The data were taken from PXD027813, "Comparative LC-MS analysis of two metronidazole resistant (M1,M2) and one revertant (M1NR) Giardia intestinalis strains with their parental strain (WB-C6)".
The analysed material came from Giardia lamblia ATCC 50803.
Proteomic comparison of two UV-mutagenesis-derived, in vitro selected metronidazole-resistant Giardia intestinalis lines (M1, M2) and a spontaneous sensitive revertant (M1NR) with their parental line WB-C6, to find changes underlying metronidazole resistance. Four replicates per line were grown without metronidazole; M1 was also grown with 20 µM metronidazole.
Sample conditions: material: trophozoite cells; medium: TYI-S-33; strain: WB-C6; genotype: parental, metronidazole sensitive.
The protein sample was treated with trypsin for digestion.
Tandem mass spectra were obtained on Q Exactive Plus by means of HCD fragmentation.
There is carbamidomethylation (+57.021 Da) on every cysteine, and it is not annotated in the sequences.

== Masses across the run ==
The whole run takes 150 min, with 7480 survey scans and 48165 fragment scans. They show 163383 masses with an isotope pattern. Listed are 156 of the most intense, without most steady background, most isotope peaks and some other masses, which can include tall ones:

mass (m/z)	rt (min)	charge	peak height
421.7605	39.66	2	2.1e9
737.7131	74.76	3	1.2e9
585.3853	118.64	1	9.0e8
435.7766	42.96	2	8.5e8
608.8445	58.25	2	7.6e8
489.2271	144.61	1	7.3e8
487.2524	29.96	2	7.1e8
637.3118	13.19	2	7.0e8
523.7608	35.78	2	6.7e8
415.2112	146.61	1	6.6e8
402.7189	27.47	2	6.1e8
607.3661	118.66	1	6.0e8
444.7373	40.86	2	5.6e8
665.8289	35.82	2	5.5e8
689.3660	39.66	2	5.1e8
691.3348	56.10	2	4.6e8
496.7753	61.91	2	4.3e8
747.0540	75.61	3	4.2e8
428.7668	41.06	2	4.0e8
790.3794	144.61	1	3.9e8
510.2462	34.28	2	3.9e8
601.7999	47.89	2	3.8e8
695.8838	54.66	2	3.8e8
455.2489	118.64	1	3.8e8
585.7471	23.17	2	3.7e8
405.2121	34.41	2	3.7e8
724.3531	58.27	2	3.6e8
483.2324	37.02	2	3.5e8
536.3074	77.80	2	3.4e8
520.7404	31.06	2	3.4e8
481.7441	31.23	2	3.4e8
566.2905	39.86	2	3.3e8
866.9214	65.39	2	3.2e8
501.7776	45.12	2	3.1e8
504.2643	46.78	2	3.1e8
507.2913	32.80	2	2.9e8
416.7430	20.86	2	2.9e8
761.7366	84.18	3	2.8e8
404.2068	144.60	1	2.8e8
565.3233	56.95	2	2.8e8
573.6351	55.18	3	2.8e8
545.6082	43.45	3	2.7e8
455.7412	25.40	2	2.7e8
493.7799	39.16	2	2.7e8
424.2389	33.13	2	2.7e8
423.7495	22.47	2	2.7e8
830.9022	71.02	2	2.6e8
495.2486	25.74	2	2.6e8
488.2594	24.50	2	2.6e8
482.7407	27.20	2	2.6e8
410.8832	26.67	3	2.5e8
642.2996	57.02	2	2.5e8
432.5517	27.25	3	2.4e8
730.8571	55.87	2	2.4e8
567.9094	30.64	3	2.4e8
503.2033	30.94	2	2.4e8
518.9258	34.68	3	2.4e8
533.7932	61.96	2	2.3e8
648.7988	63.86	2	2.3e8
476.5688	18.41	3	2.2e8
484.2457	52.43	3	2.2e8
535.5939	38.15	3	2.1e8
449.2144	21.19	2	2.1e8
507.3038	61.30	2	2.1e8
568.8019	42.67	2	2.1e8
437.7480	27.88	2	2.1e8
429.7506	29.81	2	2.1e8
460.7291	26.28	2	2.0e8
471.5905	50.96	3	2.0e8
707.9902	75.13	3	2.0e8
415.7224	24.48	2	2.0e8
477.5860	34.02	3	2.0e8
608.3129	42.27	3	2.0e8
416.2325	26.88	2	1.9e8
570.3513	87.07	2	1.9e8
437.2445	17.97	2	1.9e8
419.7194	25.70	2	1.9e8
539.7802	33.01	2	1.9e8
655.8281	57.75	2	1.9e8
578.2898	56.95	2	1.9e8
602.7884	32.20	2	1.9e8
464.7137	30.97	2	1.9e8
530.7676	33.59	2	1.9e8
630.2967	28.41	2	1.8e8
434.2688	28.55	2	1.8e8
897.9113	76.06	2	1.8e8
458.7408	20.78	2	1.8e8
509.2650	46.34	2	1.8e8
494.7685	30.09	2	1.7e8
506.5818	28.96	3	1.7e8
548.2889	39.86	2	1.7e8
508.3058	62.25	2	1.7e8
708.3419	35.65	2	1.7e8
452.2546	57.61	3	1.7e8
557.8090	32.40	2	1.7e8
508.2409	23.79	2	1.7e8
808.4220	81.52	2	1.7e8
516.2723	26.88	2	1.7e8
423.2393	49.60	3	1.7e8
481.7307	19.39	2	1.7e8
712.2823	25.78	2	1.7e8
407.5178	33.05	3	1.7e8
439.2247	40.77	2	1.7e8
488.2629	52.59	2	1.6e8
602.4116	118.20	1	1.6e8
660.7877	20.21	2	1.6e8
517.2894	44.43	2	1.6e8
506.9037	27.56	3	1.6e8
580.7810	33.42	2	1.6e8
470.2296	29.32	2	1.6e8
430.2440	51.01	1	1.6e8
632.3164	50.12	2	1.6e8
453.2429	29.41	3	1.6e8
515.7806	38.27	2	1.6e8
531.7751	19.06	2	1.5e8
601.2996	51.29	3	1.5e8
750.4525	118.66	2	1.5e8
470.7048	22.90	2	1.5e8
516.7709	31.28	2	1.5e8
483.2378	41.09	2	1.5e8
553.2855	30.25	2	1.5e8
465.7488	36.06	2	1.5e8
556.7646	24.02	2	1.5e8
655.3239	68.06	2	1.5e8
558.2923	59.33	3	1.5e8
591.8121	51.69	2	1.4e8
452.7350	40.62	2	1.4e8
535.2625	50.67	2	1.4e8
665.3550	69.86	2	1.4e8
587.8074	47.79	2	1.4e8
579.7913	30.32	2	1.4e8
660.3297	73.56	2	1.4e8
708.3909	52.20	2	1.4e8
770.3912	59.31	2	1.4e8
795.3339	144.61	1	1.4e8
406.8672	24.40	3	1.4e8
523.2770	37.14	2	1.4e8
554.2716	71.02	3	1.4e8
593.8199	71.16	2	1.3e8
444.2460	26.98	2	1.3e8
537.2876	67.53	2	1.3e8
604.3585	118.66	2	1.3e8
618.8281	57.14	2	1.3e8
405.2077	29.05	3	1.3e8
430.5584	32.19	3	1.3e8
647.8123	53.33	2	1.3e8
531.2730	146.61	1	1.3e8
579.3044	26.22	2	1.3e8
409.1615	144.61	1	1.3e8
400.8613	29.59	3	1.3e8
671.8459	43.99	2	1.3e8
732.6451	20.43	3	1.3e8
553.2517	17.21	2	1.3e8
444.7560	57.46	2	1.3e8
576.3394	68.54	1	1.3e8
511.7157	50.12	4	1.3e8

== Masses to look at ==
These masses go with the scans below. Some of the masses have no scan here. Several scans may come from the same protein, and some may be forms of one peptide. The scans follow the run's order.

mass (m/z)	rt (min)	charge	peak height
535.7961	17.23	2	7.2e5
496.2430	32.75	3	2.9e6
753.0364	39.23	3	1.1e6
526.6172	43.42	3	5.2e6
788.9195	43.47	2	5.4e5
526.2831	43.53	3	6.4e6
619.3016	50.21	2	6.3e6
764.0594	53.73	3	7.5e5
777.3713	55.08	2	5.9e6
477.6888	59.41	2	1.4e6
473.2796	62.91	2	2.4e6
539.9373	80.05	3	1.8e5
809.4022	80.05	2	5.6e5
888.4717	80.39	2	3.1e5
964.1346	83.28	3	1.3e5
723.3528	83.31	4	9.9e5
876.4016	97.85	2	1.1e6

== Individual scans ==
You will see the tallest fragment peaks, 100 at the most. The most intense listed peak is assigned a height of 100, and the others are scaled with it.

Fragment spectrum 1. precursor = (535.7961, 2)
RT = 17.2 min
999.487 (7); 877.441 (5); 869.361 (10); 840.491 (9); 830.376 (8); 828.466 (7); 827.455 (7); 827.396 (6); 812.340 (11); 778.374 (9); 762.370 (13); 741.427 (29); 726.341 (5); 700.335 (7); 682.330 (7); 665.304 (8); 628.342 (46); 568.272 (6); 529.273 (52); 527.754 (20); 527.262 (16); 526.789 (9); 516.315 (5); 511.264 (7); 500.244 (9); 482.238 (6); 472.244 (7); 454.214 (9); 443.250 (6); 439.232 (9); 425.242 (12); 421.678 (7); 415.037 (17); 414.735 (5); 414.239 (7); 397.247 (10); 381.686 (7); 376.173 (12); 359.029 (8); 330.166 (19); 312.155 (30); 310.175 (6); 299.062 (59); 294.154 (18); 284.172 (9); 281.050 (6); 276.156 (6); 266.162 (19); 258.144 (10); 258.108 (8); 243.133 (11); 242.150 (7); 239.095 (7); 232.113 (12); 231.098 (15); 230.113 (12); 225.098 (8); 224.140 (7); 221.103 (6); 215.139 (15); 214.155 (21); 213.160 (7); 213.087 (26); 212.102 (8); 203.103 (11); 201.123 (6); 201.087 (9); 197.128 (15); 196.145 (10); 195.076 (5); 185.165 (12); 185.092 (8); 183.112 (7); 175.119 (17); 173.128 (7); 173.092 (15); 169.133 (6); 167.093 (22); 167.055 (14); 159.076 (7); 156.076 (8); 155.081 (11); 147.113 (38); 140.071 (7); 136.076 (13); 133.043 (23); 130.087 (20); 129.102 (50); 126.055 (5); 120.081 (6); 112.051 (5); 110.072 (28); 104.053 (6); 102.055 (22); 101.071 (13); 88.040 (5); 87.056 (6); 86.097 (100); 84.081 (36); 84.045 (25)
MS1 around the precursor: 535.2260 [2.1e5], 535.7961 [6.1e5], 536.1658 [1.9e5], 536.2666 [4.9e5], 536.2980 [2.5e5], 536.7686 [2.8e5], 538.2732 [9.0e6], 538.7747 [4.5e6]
Fragment matches: 84.05 -> immonium E-H2O, 84.08 -> immonium K-NH3, 86.10 -> immonium L/I, 102.06 -> a1, 110.07 -> immonium H, 129.10 -> y1-H2O, 130.09 -> y1-NH3, 147.11 -> y1, 203.10 -> a2, 213.09 -> b2-H2O, 231.10 -> b2, 266.16 -> y2-H2O, 284.17 -> y2, 312.16 -> b3-H2O, 330.17 -> b3, 425.24 -> b4-H2O, 443.25 -> b4, 511.26 -> y5-H2O, 526.79 -> parent-H2O 2+, 529.27 -> y5, 628.34 -> y6, 741.43 -> y7, 840.49 -> y8
Putative IDs:
* ETVLVGSTHK: 99%
Source protein: Actin (P51775)

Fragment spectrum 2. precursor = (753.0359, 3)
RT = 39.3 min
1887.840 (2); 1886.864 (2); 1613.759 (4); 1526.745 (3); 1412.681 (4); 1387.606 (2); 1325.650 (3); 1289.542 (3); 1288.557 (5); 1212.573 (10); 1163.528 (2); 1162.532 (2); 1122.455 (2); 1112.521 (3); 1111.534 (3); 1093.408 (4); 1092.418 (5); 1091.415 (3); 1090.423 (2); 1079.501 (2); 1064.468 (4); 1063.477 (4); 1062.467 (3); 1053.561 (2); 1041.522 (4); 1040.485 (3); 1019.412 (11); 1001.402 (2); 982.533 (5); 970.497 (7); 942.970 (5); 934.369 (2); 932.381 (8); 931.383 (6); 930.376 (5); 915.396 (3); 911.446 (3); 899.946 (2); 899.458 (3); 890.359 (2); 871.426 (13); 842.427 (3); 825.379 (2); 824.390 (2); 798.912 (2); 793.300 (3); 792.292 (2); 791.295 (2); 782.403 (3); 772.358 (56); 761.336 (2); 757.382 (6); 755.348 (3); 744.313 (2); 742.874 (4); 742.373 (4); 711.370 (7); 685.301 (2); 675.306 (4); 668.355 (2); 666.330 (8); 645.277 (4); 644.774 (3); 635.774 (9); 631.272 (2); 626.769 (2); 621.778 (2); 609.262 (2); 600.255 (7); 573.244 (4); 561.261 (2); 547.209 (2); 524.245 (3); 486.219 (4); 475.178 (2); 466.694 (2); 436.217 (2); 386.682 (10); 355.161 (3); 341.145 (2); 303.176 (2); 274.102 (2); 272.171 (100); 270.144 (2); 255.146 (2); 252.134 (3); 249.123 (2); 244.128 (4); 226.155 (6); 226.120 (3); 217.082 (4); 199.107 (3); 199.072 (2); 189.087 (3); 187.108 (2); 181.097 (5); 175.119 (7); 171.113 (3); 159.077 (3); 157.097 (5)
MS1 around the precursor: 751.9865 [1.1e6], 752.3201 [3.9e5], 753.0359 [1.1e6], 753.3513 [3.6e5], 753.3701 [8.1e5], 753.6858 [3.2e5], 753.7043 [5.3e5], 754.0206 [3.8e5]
Fragment matches: 157.10 -> b2, 175.12 -> y1, 226.12 -> b3-H2O, 244.13 -> b3, 252.13 -> PAT-H2O internal, 255.15 -> y2-NH3, 270.14 -> PAT internal, 272.17 -> y2, 274.10 -> GSE internal, 355.16 -> b4-H2O, 486.22 -> PATTD internal, 742.37 -> y14 2+, 742.87 -> y14 2+ 13C, 757.38 -> y7, 798.91 -> y15 2+, 842.43 -> y16 2+, 899.46 -> y17 2+, 942.97 -> y18 2+, 982.53 -> y9, 1053.56 -> y10, 1079.50 -> y21 2+
Putative IDs:
* VGSESNSITAEEAPKPATTDPR: 99%
Source protein: Uncharacterized protein (GL50803_0017011, A8BRL4)

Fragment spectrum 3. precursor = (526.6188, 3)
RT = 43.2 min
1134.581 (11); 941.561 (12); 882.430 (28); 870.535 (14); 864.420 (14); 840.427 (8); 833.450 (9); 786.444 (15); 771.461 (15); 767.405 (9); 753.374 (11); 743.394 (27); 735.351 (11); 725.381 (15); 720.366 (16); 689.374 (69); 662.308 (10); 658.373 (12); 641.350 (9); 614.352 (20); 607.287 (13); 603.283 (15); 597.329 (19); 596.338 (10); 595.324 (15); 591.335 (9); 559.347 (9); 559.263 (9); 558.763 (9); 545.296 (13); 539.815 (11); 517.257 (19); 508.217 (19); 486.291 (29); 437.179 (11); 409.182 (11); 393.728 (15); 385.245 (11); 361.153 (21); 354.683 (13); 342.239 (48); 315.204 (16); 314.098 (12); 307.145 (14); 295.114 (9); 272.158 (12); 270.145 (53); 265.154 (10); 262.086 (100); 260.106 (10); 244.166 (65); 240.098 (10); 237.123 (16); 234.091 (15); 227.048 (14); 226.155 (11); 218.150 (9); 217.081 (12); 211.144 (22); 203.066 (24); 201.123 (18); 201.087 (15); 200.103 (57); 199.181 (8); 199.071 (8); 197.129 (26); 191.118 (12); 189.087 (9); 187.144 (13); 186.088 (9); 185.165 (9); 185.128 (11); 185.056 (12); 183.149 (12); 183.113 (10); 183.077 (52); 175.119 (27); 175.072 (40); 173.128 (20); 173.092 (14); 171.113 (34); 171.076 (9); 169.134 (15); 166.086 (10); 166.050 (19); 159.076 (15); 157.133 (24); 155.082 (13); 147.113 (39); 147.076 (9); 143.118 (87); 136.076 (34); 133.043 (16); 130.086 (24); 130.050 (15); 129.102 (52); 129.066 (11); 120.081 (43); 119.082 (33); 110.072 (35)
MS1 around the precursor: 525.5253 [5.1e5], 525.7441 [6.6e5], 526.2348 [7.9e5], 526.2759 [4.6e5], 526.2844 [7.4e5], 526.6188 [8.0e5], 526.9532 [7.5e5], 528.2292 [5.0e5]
Fragment matches: 110.07 -> immonium H, 129.10 -> y1-H2O, 130.09 -> y1-NH3, 147.11 -> y1, 183.08 -> b2-NH3, 200.10 -> b2, 226.16 -> y2-H2O, 244.17 -> y2, 315.20 -> y3, 437.18 -> PSDH internal, 508.22 -> PSDHA internal, 539.82 -> y10 2+, 545.30 -> y5, 597.33 -> y11 2+, 607.29 -> PSDHAV internal, 641.35 -> y6-NH3, 658.37 -> y6, 689.37 -> y13 2+, 771.46 -> y7, 870.54 -> y8, 941.56 -> y9
Putative IDs:
* AQPSDHAVLLTEAPK selected as M+1: 99%
Source protein: Actin (P51775)

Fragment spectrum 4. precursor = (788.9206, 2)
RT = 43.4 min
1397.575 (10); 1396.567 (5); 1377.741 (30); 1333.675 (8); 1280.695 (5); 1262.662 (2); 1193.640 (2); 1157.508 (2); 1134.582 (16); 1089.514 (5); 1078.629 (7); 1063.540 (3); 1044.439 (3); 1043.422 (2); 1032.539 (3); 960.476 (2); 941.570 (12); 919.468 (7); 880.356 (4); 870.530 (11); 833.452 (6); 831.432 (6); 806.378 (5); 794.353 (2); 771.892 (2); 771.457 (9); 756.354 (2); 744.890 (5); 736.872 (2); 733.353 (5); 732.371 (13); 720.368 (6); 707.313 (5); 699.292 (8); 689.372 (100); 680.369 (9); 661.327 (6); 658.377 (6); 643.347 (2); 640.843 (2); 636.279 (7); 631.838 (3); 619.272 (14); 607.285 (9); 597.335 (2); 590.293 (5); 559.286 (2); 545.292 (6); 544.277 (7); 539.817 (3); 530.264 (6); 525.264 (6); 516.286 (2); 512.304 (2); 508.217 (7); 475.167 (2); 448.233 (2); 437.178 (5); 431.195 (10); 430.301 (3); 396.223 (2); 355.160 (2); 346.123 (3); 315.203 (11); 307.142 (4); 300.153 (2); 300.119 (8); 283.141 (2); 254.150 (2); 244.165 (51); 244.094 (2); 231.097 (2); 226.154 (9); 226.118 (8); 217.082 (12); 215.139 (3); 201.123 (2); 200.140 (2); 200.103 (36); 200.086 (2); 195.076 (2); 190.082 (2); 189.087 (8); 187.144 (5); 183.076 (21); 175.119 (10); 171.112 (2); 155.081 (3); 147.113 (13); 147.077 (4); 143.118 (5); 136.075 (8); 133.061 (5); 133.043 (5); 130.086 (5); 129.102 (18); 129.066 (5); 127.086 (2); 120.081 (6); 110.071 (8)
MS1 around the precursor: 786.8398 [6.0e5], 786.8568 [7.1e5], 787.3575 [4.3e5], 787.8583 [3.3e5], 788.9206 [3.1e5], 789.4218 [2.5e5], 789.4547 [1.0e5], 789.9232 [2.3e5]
Fragment matches: 110.07 -> immonium H, 129.10 -> y1-H2O, 130.09 -> y1-NH3, 143.12 -> AV-CO internal, 147.11 -> y1, 171.11 -> AV internal, 183.08 -> b2-NH3, 187.14 -> LT-CO internal, 200.10 -> b2, 215.14 -> LT internal, 226.12 -> QP internal, 226.15 -> y2-H2O, 231.10 -> TE internal, 244.17 -> y2, 300.12 -> PSD internal, 315.20 -> y3, 437.18 -> PSDH internal, 508.22 -> PSDHA internal, 539.82 -> y10 2+, 545.29 -> y5, 597.34 -> y11 2+, 607.29 -> PSDHAV internal, 631.84 -> y12-H2O 2+, 636.28 -> b6, 640.84 -> y12 2+, 658.38 -> y6, 680.37 -> y13-H2O 2+, 689.37 -> y13 2+, 707.31 -> b7, 744.89 -> y14-NH3 2+, 771.46 -> y7, 806.38 -> b8, 870.53 -> y8, 919.47 -> b9, 941.57 -> y9, 1032.54 -> b10, 1078.63 -> y10, 1193.64 -> y11, 1280.70 -> y12, 1333.68 -> b13, 1377.74 -> y13
Putative IDs:
* AQPSDHAVLLTEAPK: 99%
Source protein: Actin (P51775)

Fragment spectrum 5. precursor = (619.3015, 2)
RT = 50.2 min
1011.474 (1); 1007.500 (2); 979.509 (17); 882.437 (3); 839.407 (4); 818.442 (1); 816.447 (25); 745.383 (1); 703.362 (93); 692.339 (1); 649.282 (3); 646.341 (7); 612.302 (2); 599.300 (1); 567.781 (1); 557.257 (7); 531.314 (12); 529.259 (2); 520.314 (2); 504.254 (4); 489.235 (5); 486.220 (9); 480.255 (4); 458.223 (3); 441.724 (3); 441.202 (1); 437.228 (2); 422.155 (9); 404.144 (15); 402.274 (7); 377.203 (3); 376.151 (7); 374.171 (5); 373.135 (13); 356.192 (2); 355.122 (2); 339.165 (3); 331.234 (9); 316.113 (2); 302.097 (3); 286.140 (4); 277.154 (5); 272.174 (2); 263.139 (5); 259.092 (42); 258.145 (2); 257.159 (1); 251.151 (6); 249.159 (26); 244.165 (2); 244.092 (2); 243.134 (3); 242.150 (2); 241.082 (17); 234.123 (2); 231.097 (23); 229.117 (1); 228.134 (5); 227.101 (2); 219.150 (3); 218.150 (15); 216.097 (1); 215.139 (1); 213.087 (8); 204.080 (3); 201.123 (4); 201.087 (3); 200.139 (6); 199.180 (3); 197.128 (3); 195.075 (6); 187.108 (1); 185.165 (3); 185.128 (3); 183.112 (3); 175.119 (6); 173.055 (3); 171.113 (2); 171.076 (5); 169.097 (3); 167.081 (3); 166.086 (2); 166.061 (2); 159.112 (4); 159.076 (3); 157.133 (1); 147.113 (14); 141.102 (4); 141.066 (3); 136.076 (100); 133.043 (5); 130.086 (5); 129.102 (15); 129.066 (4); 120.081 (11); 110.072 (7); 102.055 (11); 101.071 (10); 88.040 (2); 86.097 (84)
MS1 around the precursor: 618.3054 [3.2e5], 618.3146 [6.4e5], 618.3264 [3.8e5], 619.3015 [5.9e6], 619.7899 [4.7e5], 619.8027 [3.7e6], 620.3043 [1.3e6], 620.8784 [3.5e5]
Fragment matches: 86.10 -> immonium L/I, 88.04 -> immonium D, 102.06 -> a1, 129.10 -> y1-H2O, 130.09 -> y1-NH3, 136.08 -> immonium Y, 147.11 -> y1, 157.13 -> AL-CO internal, 171.11 -> IG internal, 173.06 -> GD internal, 185.13 -> AL internal, 200.14 -> y2-H2O, 201.09 -> EA internal, 201.12 -> y2-NH3, 218.15 -> y2, 231.10 -> a2, 241.08 -> b2-H2O, 249.16 -> YI-CO internal, 259.09 -> b2, 277.15 -> YI internal, 286.14 -> IGD internal, 302.10 -> GDE internal, 316.11 -> DEA internal, 331.23 -> y3, 373.14 -> GDEA internal, 402.27 -> y4, 404.14 -> b3-H2O, 422.16 -> b3, 531.31 -> y5, 646.34 -> y6, 703.36 -> y7, 816.45 -> y8, 979.51 -> y9
Putative IDs:
* EEYIGDEALAK: 99%
Source protein: Actin (P51775)

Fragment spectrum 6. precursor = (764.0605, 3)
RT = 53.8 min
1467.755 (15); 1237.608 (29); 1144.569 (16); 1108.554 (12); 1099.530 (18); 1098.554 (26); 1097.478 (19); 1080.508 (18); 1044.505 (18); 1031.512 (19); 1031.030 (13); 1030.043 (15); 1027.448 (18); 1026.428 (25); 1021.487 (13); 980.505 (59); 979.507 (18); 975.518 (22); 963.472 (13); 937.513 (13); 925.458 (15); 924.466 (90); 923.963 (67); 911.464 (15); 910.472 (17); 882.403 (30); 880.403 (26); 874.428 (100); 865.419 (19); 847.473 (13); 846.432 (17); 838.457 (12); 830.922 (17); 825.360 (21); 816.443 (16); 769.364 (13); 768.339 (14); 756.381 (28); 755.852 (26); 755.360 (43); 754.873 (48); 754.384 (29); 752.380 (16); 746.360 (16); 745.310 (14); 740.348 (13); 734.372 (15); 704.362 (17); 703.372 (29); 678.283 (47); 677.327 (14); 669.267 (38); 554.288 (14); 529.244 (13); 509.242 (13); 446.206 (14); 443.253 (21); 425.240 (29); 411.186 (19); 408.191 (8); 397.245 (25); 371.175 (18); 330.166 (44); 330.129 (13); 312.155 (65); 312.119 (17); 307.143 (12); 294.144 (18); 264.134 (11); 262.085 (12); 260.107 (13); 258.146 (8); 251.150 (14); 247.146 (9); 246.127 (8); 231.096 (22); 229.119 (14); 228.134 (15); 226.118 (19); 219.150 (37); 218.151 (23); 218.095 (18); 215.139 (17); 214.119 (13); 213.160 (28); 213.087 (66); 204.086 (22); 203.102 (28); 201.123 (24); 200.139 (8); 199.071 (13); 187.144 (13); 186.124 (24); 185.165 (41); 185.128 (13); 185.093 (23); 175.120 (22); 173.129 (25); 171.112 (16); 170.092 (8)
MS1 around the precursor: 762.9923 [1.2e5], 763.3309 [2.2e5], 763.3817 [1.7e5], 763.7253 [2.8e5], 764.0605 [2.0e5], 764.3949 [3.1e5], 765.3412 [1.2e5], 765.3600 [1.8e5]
Fragment matches: 200.14 -> y2-H2O, 201.12 -> y2-NH3, 203.10 -> a2, 213.09 -> b2-H2O, 218.15 -> y2, 231.10 -> b2, 312.16 -> b3-H2O, 330.17 -> b3, 425.24 -> b4-H2O, 443.25 -> b4, 703.37 -> y7, 816.44 -> y8, 865.42 -> y16-H2O 2+, 874.43 -> y16 2+, 923.96 -> y17 2+, 924.47 -> b9, 979.51 -> y9, 980.51 -> y18 2+, 1030.04 -> y19 2+, 1108.55 -> y10, 1237.61 -> y11
Putative IDs:
* ETVLVGSTHKEEYIGDEALAK selected as M+1: 99%
Source protein: Actin (P51775)

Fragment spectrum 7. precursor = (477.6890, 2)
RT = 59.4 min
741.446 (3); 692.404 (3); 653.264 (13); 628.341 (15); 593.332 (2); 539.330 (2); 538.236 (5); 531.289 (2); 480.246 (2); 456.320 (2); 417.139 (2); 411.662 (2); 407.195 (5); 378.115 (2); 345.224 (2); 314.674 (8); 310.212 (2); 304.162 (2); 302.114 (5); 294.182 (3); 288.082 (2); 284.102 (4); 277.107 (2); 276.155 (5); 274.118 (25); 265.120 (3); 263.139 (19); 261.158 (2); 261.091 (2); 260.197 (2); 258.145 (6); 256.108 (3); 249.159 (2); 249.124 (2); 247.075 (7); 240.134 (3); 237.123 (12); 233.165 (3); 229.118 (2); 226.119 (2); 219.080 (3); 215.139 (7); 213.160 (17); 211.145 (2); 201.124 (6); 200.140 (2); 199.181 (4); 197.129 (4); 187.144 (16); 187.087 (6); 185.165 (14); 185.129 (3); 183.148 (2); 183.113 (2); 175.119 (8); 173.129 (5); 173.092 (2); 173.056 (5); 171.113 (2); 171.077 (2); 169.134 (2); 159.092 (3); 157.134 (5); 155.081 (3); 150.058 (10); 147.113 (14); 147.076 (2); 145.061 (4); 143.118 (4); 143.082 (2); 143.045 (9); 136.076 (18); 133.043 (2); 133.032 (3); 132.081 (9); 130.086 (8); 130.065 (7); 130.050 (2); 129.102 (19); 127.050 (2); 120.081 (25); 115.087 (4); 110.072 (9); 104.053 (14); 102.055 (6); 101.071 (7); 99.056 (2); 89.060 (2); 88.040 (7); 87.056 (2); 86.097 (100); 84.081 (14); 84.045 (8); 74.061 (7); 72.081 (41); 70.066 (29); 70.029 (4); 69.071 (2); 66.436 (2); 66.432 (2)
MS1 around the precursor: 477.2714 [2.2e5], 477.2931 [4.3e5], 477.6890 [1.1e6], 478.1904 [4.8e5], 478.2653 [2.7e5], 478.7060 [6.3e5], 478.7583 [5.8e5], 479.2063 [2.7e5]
Fragment matches: 84.05 -> immonium E-H2O, 84.08 -> immonium K-NH3, 88.04 -> a1, 102.06 -> immonium E, 104.05 -> immonium M, 129.10 -> y1-H2O, 130.09 -> y1-NH3, 147.11 -> y1, 159.09 -> immonium W, 258.15 -> y2-H2O, 274.12 -> a2, 276.16 -> y2, 284.10 -> b2-H2O, 302.11 -> b2, 407.20 -> y3, 411.66 -> y6-NH3 2+, 417.14 -> b3, 538.24 -> y4, 653.26 -> y5
Putative IDs:
* DWDMMEK: 99%
Source protein: Actin (P51775)

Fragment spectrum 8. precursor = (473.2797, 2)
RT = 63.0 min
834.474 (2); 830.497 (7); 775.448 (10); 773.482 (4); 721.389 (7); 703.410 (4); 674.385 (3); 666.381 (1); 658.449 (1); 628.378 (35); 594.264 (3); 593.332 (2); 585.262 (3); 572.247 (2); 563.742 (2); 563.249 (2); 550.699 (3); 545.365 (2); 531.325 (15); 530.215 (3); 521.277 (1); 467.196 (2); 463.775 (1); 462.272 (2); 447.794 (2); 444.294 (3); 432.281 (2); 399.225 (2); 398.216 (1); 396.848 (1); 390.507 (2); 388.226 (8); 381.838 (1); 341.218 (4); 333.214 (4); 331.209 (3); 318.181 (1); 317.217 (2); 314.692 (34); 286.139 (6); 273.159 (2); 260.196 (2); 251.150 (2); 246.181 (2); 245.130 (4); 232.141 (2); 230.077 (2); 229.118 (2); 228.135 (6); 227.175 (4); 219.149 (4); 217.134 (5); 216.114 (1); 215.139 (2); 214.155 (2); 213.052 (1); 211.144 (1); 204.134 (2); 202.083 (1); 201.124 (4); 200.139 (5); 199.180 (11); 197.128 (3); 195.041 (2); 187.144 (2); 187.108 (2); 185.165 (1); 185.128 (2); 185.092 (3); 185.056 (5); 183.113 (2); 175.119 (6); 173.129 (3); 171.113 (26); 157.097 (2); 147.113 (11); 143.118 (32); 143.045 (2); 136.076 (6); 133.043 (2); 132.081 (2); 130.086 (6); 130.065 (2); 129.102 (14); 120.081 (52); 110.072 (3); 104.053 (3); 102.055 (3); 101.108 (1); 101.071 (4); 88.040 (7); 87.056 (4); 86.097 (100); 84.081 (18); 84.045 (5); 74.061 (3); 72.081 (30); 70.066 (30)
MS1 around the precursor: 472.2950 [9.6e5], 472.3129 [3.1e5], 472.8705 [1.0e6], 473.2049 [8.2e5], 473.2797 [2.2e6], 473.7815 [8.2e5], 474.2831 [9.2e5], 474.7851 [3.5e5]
Fragment matches: 70.07 -> immonium P, 72.08 -> immonium V, 74.06 -> immonium T, 120.08 -> immonium F, 129.10 -> VG-CO internal, 143.12 -> a2, 157.10 -> VG internal, 171.11 -> b2, 173.13 -> TV-CO internal, 175.12 -> y1, 183.11 -> TV-H2O internal, 201.12 -> TV internal, 217.13 -> FP-CO internal, 232.14 -> y2, 245.13 -> FP internal, 314.69 -> y6 2+, 318.18 -> b3, 331.21 -> y3, 388.23 -> y7 2+, 531.33 -> y5, 628.38 -> y6, 775.45 -> y7
Putative IDs:
* AVFPTVVGR: 98%
Source protein: Actin (P51775)

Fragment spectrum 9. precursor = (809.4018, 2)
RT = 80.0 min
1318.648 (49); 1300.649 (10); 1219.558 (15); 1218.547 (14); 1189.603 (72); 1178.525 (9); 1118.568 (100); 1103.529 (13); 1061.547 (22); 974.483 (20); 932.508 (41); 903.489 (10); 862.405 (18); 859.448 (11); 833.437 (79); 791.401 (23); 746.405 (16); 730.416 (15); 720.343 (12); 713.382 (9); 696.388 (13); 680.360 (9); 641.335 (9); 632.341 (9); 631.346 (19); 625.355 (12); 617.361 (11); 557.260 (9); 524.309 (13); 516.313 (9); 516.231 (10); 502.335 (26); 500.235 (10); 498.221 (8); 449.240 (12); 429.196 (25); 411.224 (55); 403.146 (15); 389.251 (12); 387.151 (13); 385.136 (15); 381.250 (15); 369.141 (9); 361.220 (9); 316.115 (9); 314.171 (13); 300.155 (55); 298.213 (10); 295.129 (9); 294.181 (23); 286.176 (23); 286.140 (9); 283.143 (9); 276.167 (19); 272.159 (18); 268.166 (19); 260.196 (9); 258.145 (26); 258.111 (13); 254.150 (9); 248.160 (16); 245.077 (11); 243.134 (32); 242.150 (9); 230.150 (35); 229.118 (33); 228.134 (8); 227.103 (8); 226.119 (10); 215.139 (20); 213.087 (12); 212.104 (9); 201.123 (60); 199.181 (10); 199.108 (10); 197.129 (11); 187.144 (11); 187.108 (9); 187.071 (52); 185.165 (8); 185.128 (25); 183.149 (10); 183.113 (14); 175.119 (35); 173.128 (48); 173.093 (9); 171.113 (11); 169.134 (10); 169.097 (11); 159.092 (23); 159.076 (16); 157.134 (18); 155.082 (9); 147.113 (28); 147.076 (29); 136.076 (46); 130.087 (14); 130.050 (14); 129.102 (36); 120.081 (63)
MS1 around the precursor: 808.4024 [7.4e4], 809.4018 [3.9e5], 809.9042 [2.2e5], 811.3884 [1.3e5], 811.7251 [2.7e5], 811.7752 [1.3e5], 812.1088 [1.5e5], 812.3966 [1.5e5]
Fragment matches: 159.08 -> a2, 175.12 -> y1, 187.07 -> b2, 258.11 -> EAG internal, 272.16 -> a3, 276.17 -> y2, 286.14 -> GEV internal, 300.16 -> b3, 314.17 -> AIE internal, 387.15 -> EAGE internal, 389.25 -> y3, 429.20 -> b4, 500.24 -> b5, 502.34 -> y4, 557.26 -> b6, 617.36 -> y5, 746.41 -> y6, 833.44 -> y7, 932.51 -> y8, 1061.55 -> y9, 1118.57 -> y10, 1189.60 -> y11, 1300.65 -> y12-H2O, 1318.65 -> y12
Putative IDs:
* DAIEAGEVSEDLLTR: 99%
Source protein: Noc2p family protein (GL50803_0010675, A8B951)

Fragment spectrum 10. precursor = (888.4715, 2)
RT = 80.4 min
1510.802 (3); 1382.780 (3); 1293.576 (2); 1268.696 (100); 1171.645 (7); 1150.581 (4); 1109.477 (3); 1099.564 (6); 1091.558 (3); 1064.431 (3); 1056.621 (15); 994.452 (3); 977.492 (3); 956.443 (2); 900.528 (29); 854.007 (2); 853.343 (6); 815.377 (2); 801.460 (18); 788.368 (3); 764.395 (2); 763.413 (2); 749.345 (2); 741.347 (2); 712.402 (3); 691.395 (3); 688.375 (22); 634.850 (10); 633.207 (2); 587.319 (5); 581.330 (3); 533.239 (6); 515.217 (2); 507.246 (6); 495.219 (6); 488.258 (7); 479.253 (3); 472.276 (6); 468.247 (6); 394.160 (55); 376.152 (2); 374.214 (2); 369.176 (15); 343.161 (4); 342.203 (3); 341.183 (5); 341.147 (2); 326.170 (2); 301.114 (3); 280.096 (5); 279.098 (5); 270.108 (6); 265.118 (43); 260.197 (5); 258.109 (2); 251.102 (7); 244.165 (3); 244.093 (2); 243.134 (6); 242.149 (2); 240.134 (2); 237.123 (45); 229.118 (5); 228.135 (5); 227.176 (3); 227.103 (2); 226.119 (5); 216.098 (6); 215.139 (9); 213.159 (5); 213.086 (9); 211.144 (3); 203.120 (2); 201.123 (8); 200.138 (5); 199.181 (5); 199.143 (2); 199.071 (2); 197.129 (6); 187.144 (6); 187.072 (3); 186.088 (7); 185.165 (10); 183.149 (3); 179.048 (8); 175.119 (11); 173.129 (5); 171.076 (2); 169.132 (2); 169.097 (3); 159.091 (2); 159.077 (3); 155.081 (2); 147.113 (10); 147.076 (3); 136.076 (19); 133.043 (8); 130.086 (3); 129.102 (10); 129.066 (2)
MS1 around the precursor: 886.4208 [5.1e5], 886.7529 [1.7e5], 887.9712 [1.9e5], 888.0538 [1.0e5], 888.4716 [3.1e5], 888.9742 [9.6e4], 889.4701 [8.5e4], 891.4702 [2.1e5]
Fragment matches: 136.08 -> immonium Y, 173.13 -> TV-CO internal, 175.12 -> y1, 183.15 -> LP-CO internal, 185.17 -> VI-CO internal, 187.14 -> IT-CO internal, 197.13 -> IT-H2O internal, 199.14 -> VV internal, 201.12 -> TV internal, 211.14 -> LP internal, 213.09 -> PD internal, 213.16 -> VI internal, 215.14 -> IT internal, 237.12 -> a2, 243.13 -> EL internal, 265.12 -> b2, 270.11 -> PDG internal, 326.17 -> LPD internal, 369.18 -> PDGV internal, 374.21 -> y3, 376.15 -> b3-H2O, 394.16 -> b3, 468.25 -> PDGVV internal, 479.25 -> a4, 488.26 -> y4, 507.25 -> b4, 581.33 -> PDGVVI internal, 587.32 -> y5, 634.85 -> y12 2+, 688.38 -> y6, 691.40 -> y13 2+, 801.46 -> y7, 900.53 -> y8, 1056.62 -> y10, 1171.65 -> y11, 1268.70 -> y12
Putative IDs:
* TYELPDGVVITVNQAR selected as M+1: 99%
Source protein: Actin (P51775)

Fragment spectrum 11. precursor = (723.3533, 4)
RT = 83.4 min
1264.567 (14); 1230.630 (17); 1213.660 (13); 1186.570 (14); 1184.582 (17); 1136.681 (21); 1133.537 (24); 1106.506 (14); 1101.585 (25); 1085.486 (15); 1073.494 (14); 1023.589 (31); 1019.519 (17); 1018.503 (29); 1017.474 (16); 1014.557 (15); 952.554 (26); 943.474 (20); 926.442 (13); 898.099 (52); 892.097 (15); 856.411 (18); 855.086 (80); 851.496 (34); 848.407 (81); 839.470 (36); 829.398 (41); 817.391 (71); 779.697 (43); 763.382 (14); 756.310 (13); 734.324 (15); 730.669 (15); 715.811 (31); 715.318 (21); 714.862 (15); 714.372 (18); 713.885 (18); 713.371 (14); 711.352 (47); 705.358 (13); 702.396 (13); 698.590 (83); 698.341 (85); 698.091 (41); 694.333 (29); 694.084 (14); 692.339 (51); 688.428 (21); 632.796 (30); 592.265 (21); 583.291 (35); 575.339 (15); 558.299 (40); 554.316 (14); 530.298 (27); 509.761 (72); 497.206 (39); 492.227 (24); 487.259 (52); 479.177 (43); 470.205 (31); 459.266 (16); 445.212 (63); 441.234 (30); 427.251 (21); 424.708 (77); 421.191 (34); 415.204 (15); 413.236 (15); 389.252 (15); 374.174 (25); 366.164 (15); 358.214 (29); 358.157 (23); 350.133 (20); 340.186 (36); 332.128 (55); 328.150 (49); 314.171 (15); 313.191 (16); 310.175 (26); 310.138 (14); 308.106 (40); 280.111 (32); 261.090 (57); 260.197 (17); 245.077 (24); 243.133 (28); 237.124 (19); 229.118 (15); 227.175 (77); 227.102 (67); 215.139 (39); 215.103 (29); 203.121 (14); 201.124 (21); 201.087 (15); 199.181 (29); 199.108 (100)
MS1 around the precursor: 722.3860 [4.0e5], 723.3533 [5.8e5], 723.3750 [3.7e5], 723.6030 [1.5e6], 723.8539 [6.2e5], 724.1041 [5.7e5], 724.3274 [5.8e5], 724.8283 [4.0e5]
Fragment matches: 199.11 -> b2, 310.14 -> b3-H2O, 310.18 -> y2, 328.15 -> b3, 340.19 -> PEL internal, 413.24 -> a4, 424.71 -> y6 2+, 441.23 -> b4, 470.21 -> y3, 509.76 -> y8 2+, 554.32 -> b5, 583.29 -> y4, 632.80 -> y10 2+, 698.09 -> y23 4+, 698.34 -> y23 4+ 13C, 698.59 -> y23 4+ 13C2, 711.35 -> y5, 730.67 -> y18 3+, 779.70 -> y19 3+, 817.39 -> y20 3+, 839.47 -> b7-H2O, 848.41 -> y6, 855.09 -> y21 3+, 898.10 -> y22 3+, 1018.50 -> y8, 1133.54 -> y9
Putative IDs:
* TPELLFRPELNNSDMDGIHQLCYK: 99%
Source protein: Actin (P51775)

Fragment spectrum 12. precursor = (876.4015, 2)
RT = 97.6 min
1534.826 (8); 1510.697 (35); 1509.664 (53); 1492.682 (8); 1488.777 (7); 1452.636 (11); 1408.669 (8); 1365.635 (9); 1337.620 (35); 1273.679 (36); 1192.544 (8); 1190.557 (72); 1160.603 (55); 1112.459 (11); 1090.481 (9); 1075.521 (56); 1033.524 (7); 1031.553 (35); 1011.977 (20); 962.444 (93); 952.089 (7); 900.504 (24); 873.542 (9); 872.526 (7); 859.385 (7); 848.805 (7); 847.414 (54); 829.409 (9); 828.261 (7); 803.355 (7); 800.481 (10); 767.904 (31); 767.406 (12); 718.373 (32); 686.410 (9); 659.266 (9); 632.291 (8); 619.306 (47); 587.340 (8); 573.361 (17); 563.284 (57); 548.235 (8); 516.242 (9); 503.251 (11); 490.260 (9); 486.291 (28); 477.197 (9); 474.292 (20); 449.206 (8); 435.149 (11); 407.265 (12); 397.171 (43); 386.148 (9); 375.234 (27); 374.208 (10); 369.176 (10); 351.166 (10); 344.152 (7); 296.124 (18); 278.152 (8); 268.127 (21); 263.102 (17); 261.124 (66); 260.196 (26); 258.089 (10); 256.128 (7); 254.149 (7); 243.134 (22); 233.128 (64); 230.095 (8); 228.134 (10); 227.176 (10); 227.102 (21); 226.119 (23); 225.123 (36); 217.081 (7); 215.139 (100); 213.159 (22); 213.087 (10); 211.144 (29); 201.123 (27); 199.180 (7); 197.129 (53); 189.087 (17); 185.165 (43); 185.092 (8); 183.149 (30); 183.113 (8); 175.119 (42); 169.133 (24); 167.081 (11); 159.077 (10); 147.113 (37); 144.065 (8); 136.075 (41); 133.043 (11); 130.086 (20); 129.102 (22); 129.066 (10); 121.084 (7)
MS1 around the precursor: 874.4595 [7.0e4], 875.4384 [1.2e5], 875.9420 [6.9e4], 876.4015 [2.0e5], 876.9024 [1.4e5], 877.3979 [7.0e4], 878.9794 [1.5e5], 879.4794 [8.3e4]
Fragment matches: 175.12 -> y1, 215.14 -> a2, 225.12 -> b2-H2O, 243.13 -> b2, 375.23 -> y3, 397.17 -> b4-H2O, 435.15 -> GDFD internal, 490.26 -> y4, 619.31 -> y5, 659.27 -> b6-H2O, 718.37 -> y6, 803.36 -> y14-NH3 2+, 829.41 -> y7-H2O, 847.41 -> y7, 962.44 -> y8, 1075.52 -> y9, 1190.56 -> y10, 1337.62 -> y11, 1452.64 -> y12, 1509.66 -> y13
Putative IDs:
* EIGDFDLDEVEDSIR: 99%
Source protein: Uncharacterized protein (GL50803_0017011, A8BRL4)

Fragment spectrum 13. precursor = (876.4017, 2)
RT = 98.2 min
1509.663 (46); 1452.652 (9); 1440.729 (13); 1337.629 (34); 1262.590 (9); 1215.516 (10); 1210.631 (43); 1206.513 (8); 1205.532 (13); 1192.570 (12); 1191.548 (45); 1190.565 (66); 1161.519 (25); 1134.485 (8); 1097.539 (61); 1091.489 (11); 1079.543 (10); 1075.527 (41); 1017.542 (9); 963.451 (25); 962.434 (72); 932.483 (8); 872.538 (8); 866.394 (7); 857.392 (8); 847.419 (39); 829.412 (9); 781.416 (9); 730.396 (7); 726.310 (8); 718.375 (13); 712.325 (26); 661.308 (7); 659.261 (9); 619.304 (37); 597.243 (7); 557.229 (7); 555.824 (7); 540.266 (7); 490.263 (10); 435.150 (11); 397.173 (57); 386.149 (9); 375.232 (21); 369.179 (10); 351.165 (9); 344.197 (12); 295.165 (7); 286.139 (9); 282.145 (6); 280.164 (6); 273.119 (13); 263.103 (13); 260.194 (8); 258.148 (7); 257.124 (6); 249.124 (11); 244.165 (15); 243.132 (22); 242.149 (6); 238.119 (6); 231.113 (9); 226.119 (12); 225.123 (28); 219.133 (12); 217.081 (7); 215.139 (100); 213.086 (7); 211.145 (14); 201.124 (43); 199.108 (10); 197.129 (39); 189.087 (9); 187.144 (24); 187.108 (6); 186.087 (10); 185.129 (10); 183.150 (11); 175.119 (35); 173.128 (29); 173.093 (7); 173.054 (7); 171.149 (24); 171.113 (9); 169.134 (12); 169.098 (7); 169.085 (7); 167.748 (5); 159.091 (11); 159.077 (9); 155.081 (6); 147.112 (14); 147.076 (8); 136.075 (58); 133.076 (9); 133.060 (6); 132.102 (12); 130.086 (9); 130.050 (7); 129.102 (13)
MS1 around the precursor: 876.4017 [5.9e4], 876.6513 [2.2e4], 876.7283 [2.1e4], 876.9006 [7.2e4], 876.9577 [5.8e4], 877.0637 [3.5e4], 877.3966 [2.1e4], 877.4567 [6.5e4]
Same precursor as scan 12. Recurring here: that scan's y6, y7, y8, y9, y10, y11, y12 and y13.
Fragment matches: 175.12 -> y1, 215.14 -> a2, 225.12 -> b2-H2O, 243.13 -> b2, 282.15 -> b3-H2O, 286.14 -> IGD internal, 375.23 -> y3, 397.17 -> b4-H2O, 435.15 -> GDFD internal, 490.26 -> y4, 619.30 -> y5, 659.26 -> b6-H2O, 718.38 -> y6, 829.41 -> y7-H2O, 847.42 -> y7, 962.43 -> y8, 1075.53 -> y9, 1190.57 -> y10, 1337.63 -> y11, 1452.65 -> y12, 1509.66 -> y13
Putative IDs:
* EIGDFDLDEVEDSIR: 99%
Source protein: Uncharacterized protein (GL50803_0017011, A8BRL4)

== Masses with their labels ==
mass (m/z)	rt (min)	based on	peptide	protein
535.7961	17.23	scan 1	ETVLVGSTHK	Actin (P51775)
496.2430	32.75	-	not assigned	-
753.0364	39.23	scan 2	VGSESNSITAEEAPKPATTDPR	Uncharacterized protein (A8BRL4)
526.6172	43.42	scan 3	AQPSDHAVLLTEAPK selected as M+1	Actin (P51775)
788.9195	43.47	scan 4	AQPSDHAVLLTEAPK	Actin (P51775)
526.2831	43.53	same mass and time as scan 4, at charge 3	AQPSDHAVLLTEAPK	Actin (P51775)
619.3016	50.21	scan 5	EEYIGDEALAK	Actin (P51775)
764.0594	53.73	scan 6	ETVLVGSTHKEEYIGDEALAK selected as M+1	Actin (P51775)
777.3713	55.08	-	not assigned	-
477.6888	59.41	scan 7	DWDMMEK	Actin (P51775)
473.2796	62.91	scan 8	AVFPTVVGR	Actin (P51775)
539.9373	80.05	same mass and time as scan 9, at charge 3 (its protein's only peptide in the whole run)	DAIEAGEVSEDLLTR	Noc2p family protein (A8B951) (rests on one peptide)
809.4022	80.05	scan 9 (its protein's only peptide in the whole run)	DAIEAGEVSEDLLTR	Noc2p family protein (A8B951) (rests on one peptide)
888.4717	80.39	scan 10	TYELPDGVVITVNQAR selected as M+1	Actin (P51775)
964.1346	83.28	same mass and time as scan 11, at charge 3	TPELLFRPELNNSDMDGIHQLCYK	Actin (P51775)
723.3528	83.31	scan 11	TPELLFRPELNNSDMDGIHQLCYK	Actin (P51775)
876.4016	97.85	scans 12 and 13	EIGDFDLDEVEDSIR	Uncharacterized protein (A8BRL4)

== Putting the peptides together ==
- Scans 1, 3, 4, 5, 6, 7, 8, 10 and 11: 8 peptides of Actin (P51775). These scans cover residues 29-37, 41-61, 78-84, 96-110, 239-254 and 257-280 of its 375 residues.
- Scans 2, 12 and 13: 2 peptides of Uncharacterized protein (GL50803_0017011, A8BRL4). These scans cover residues 8-22 and 176-197 of its 826 residues.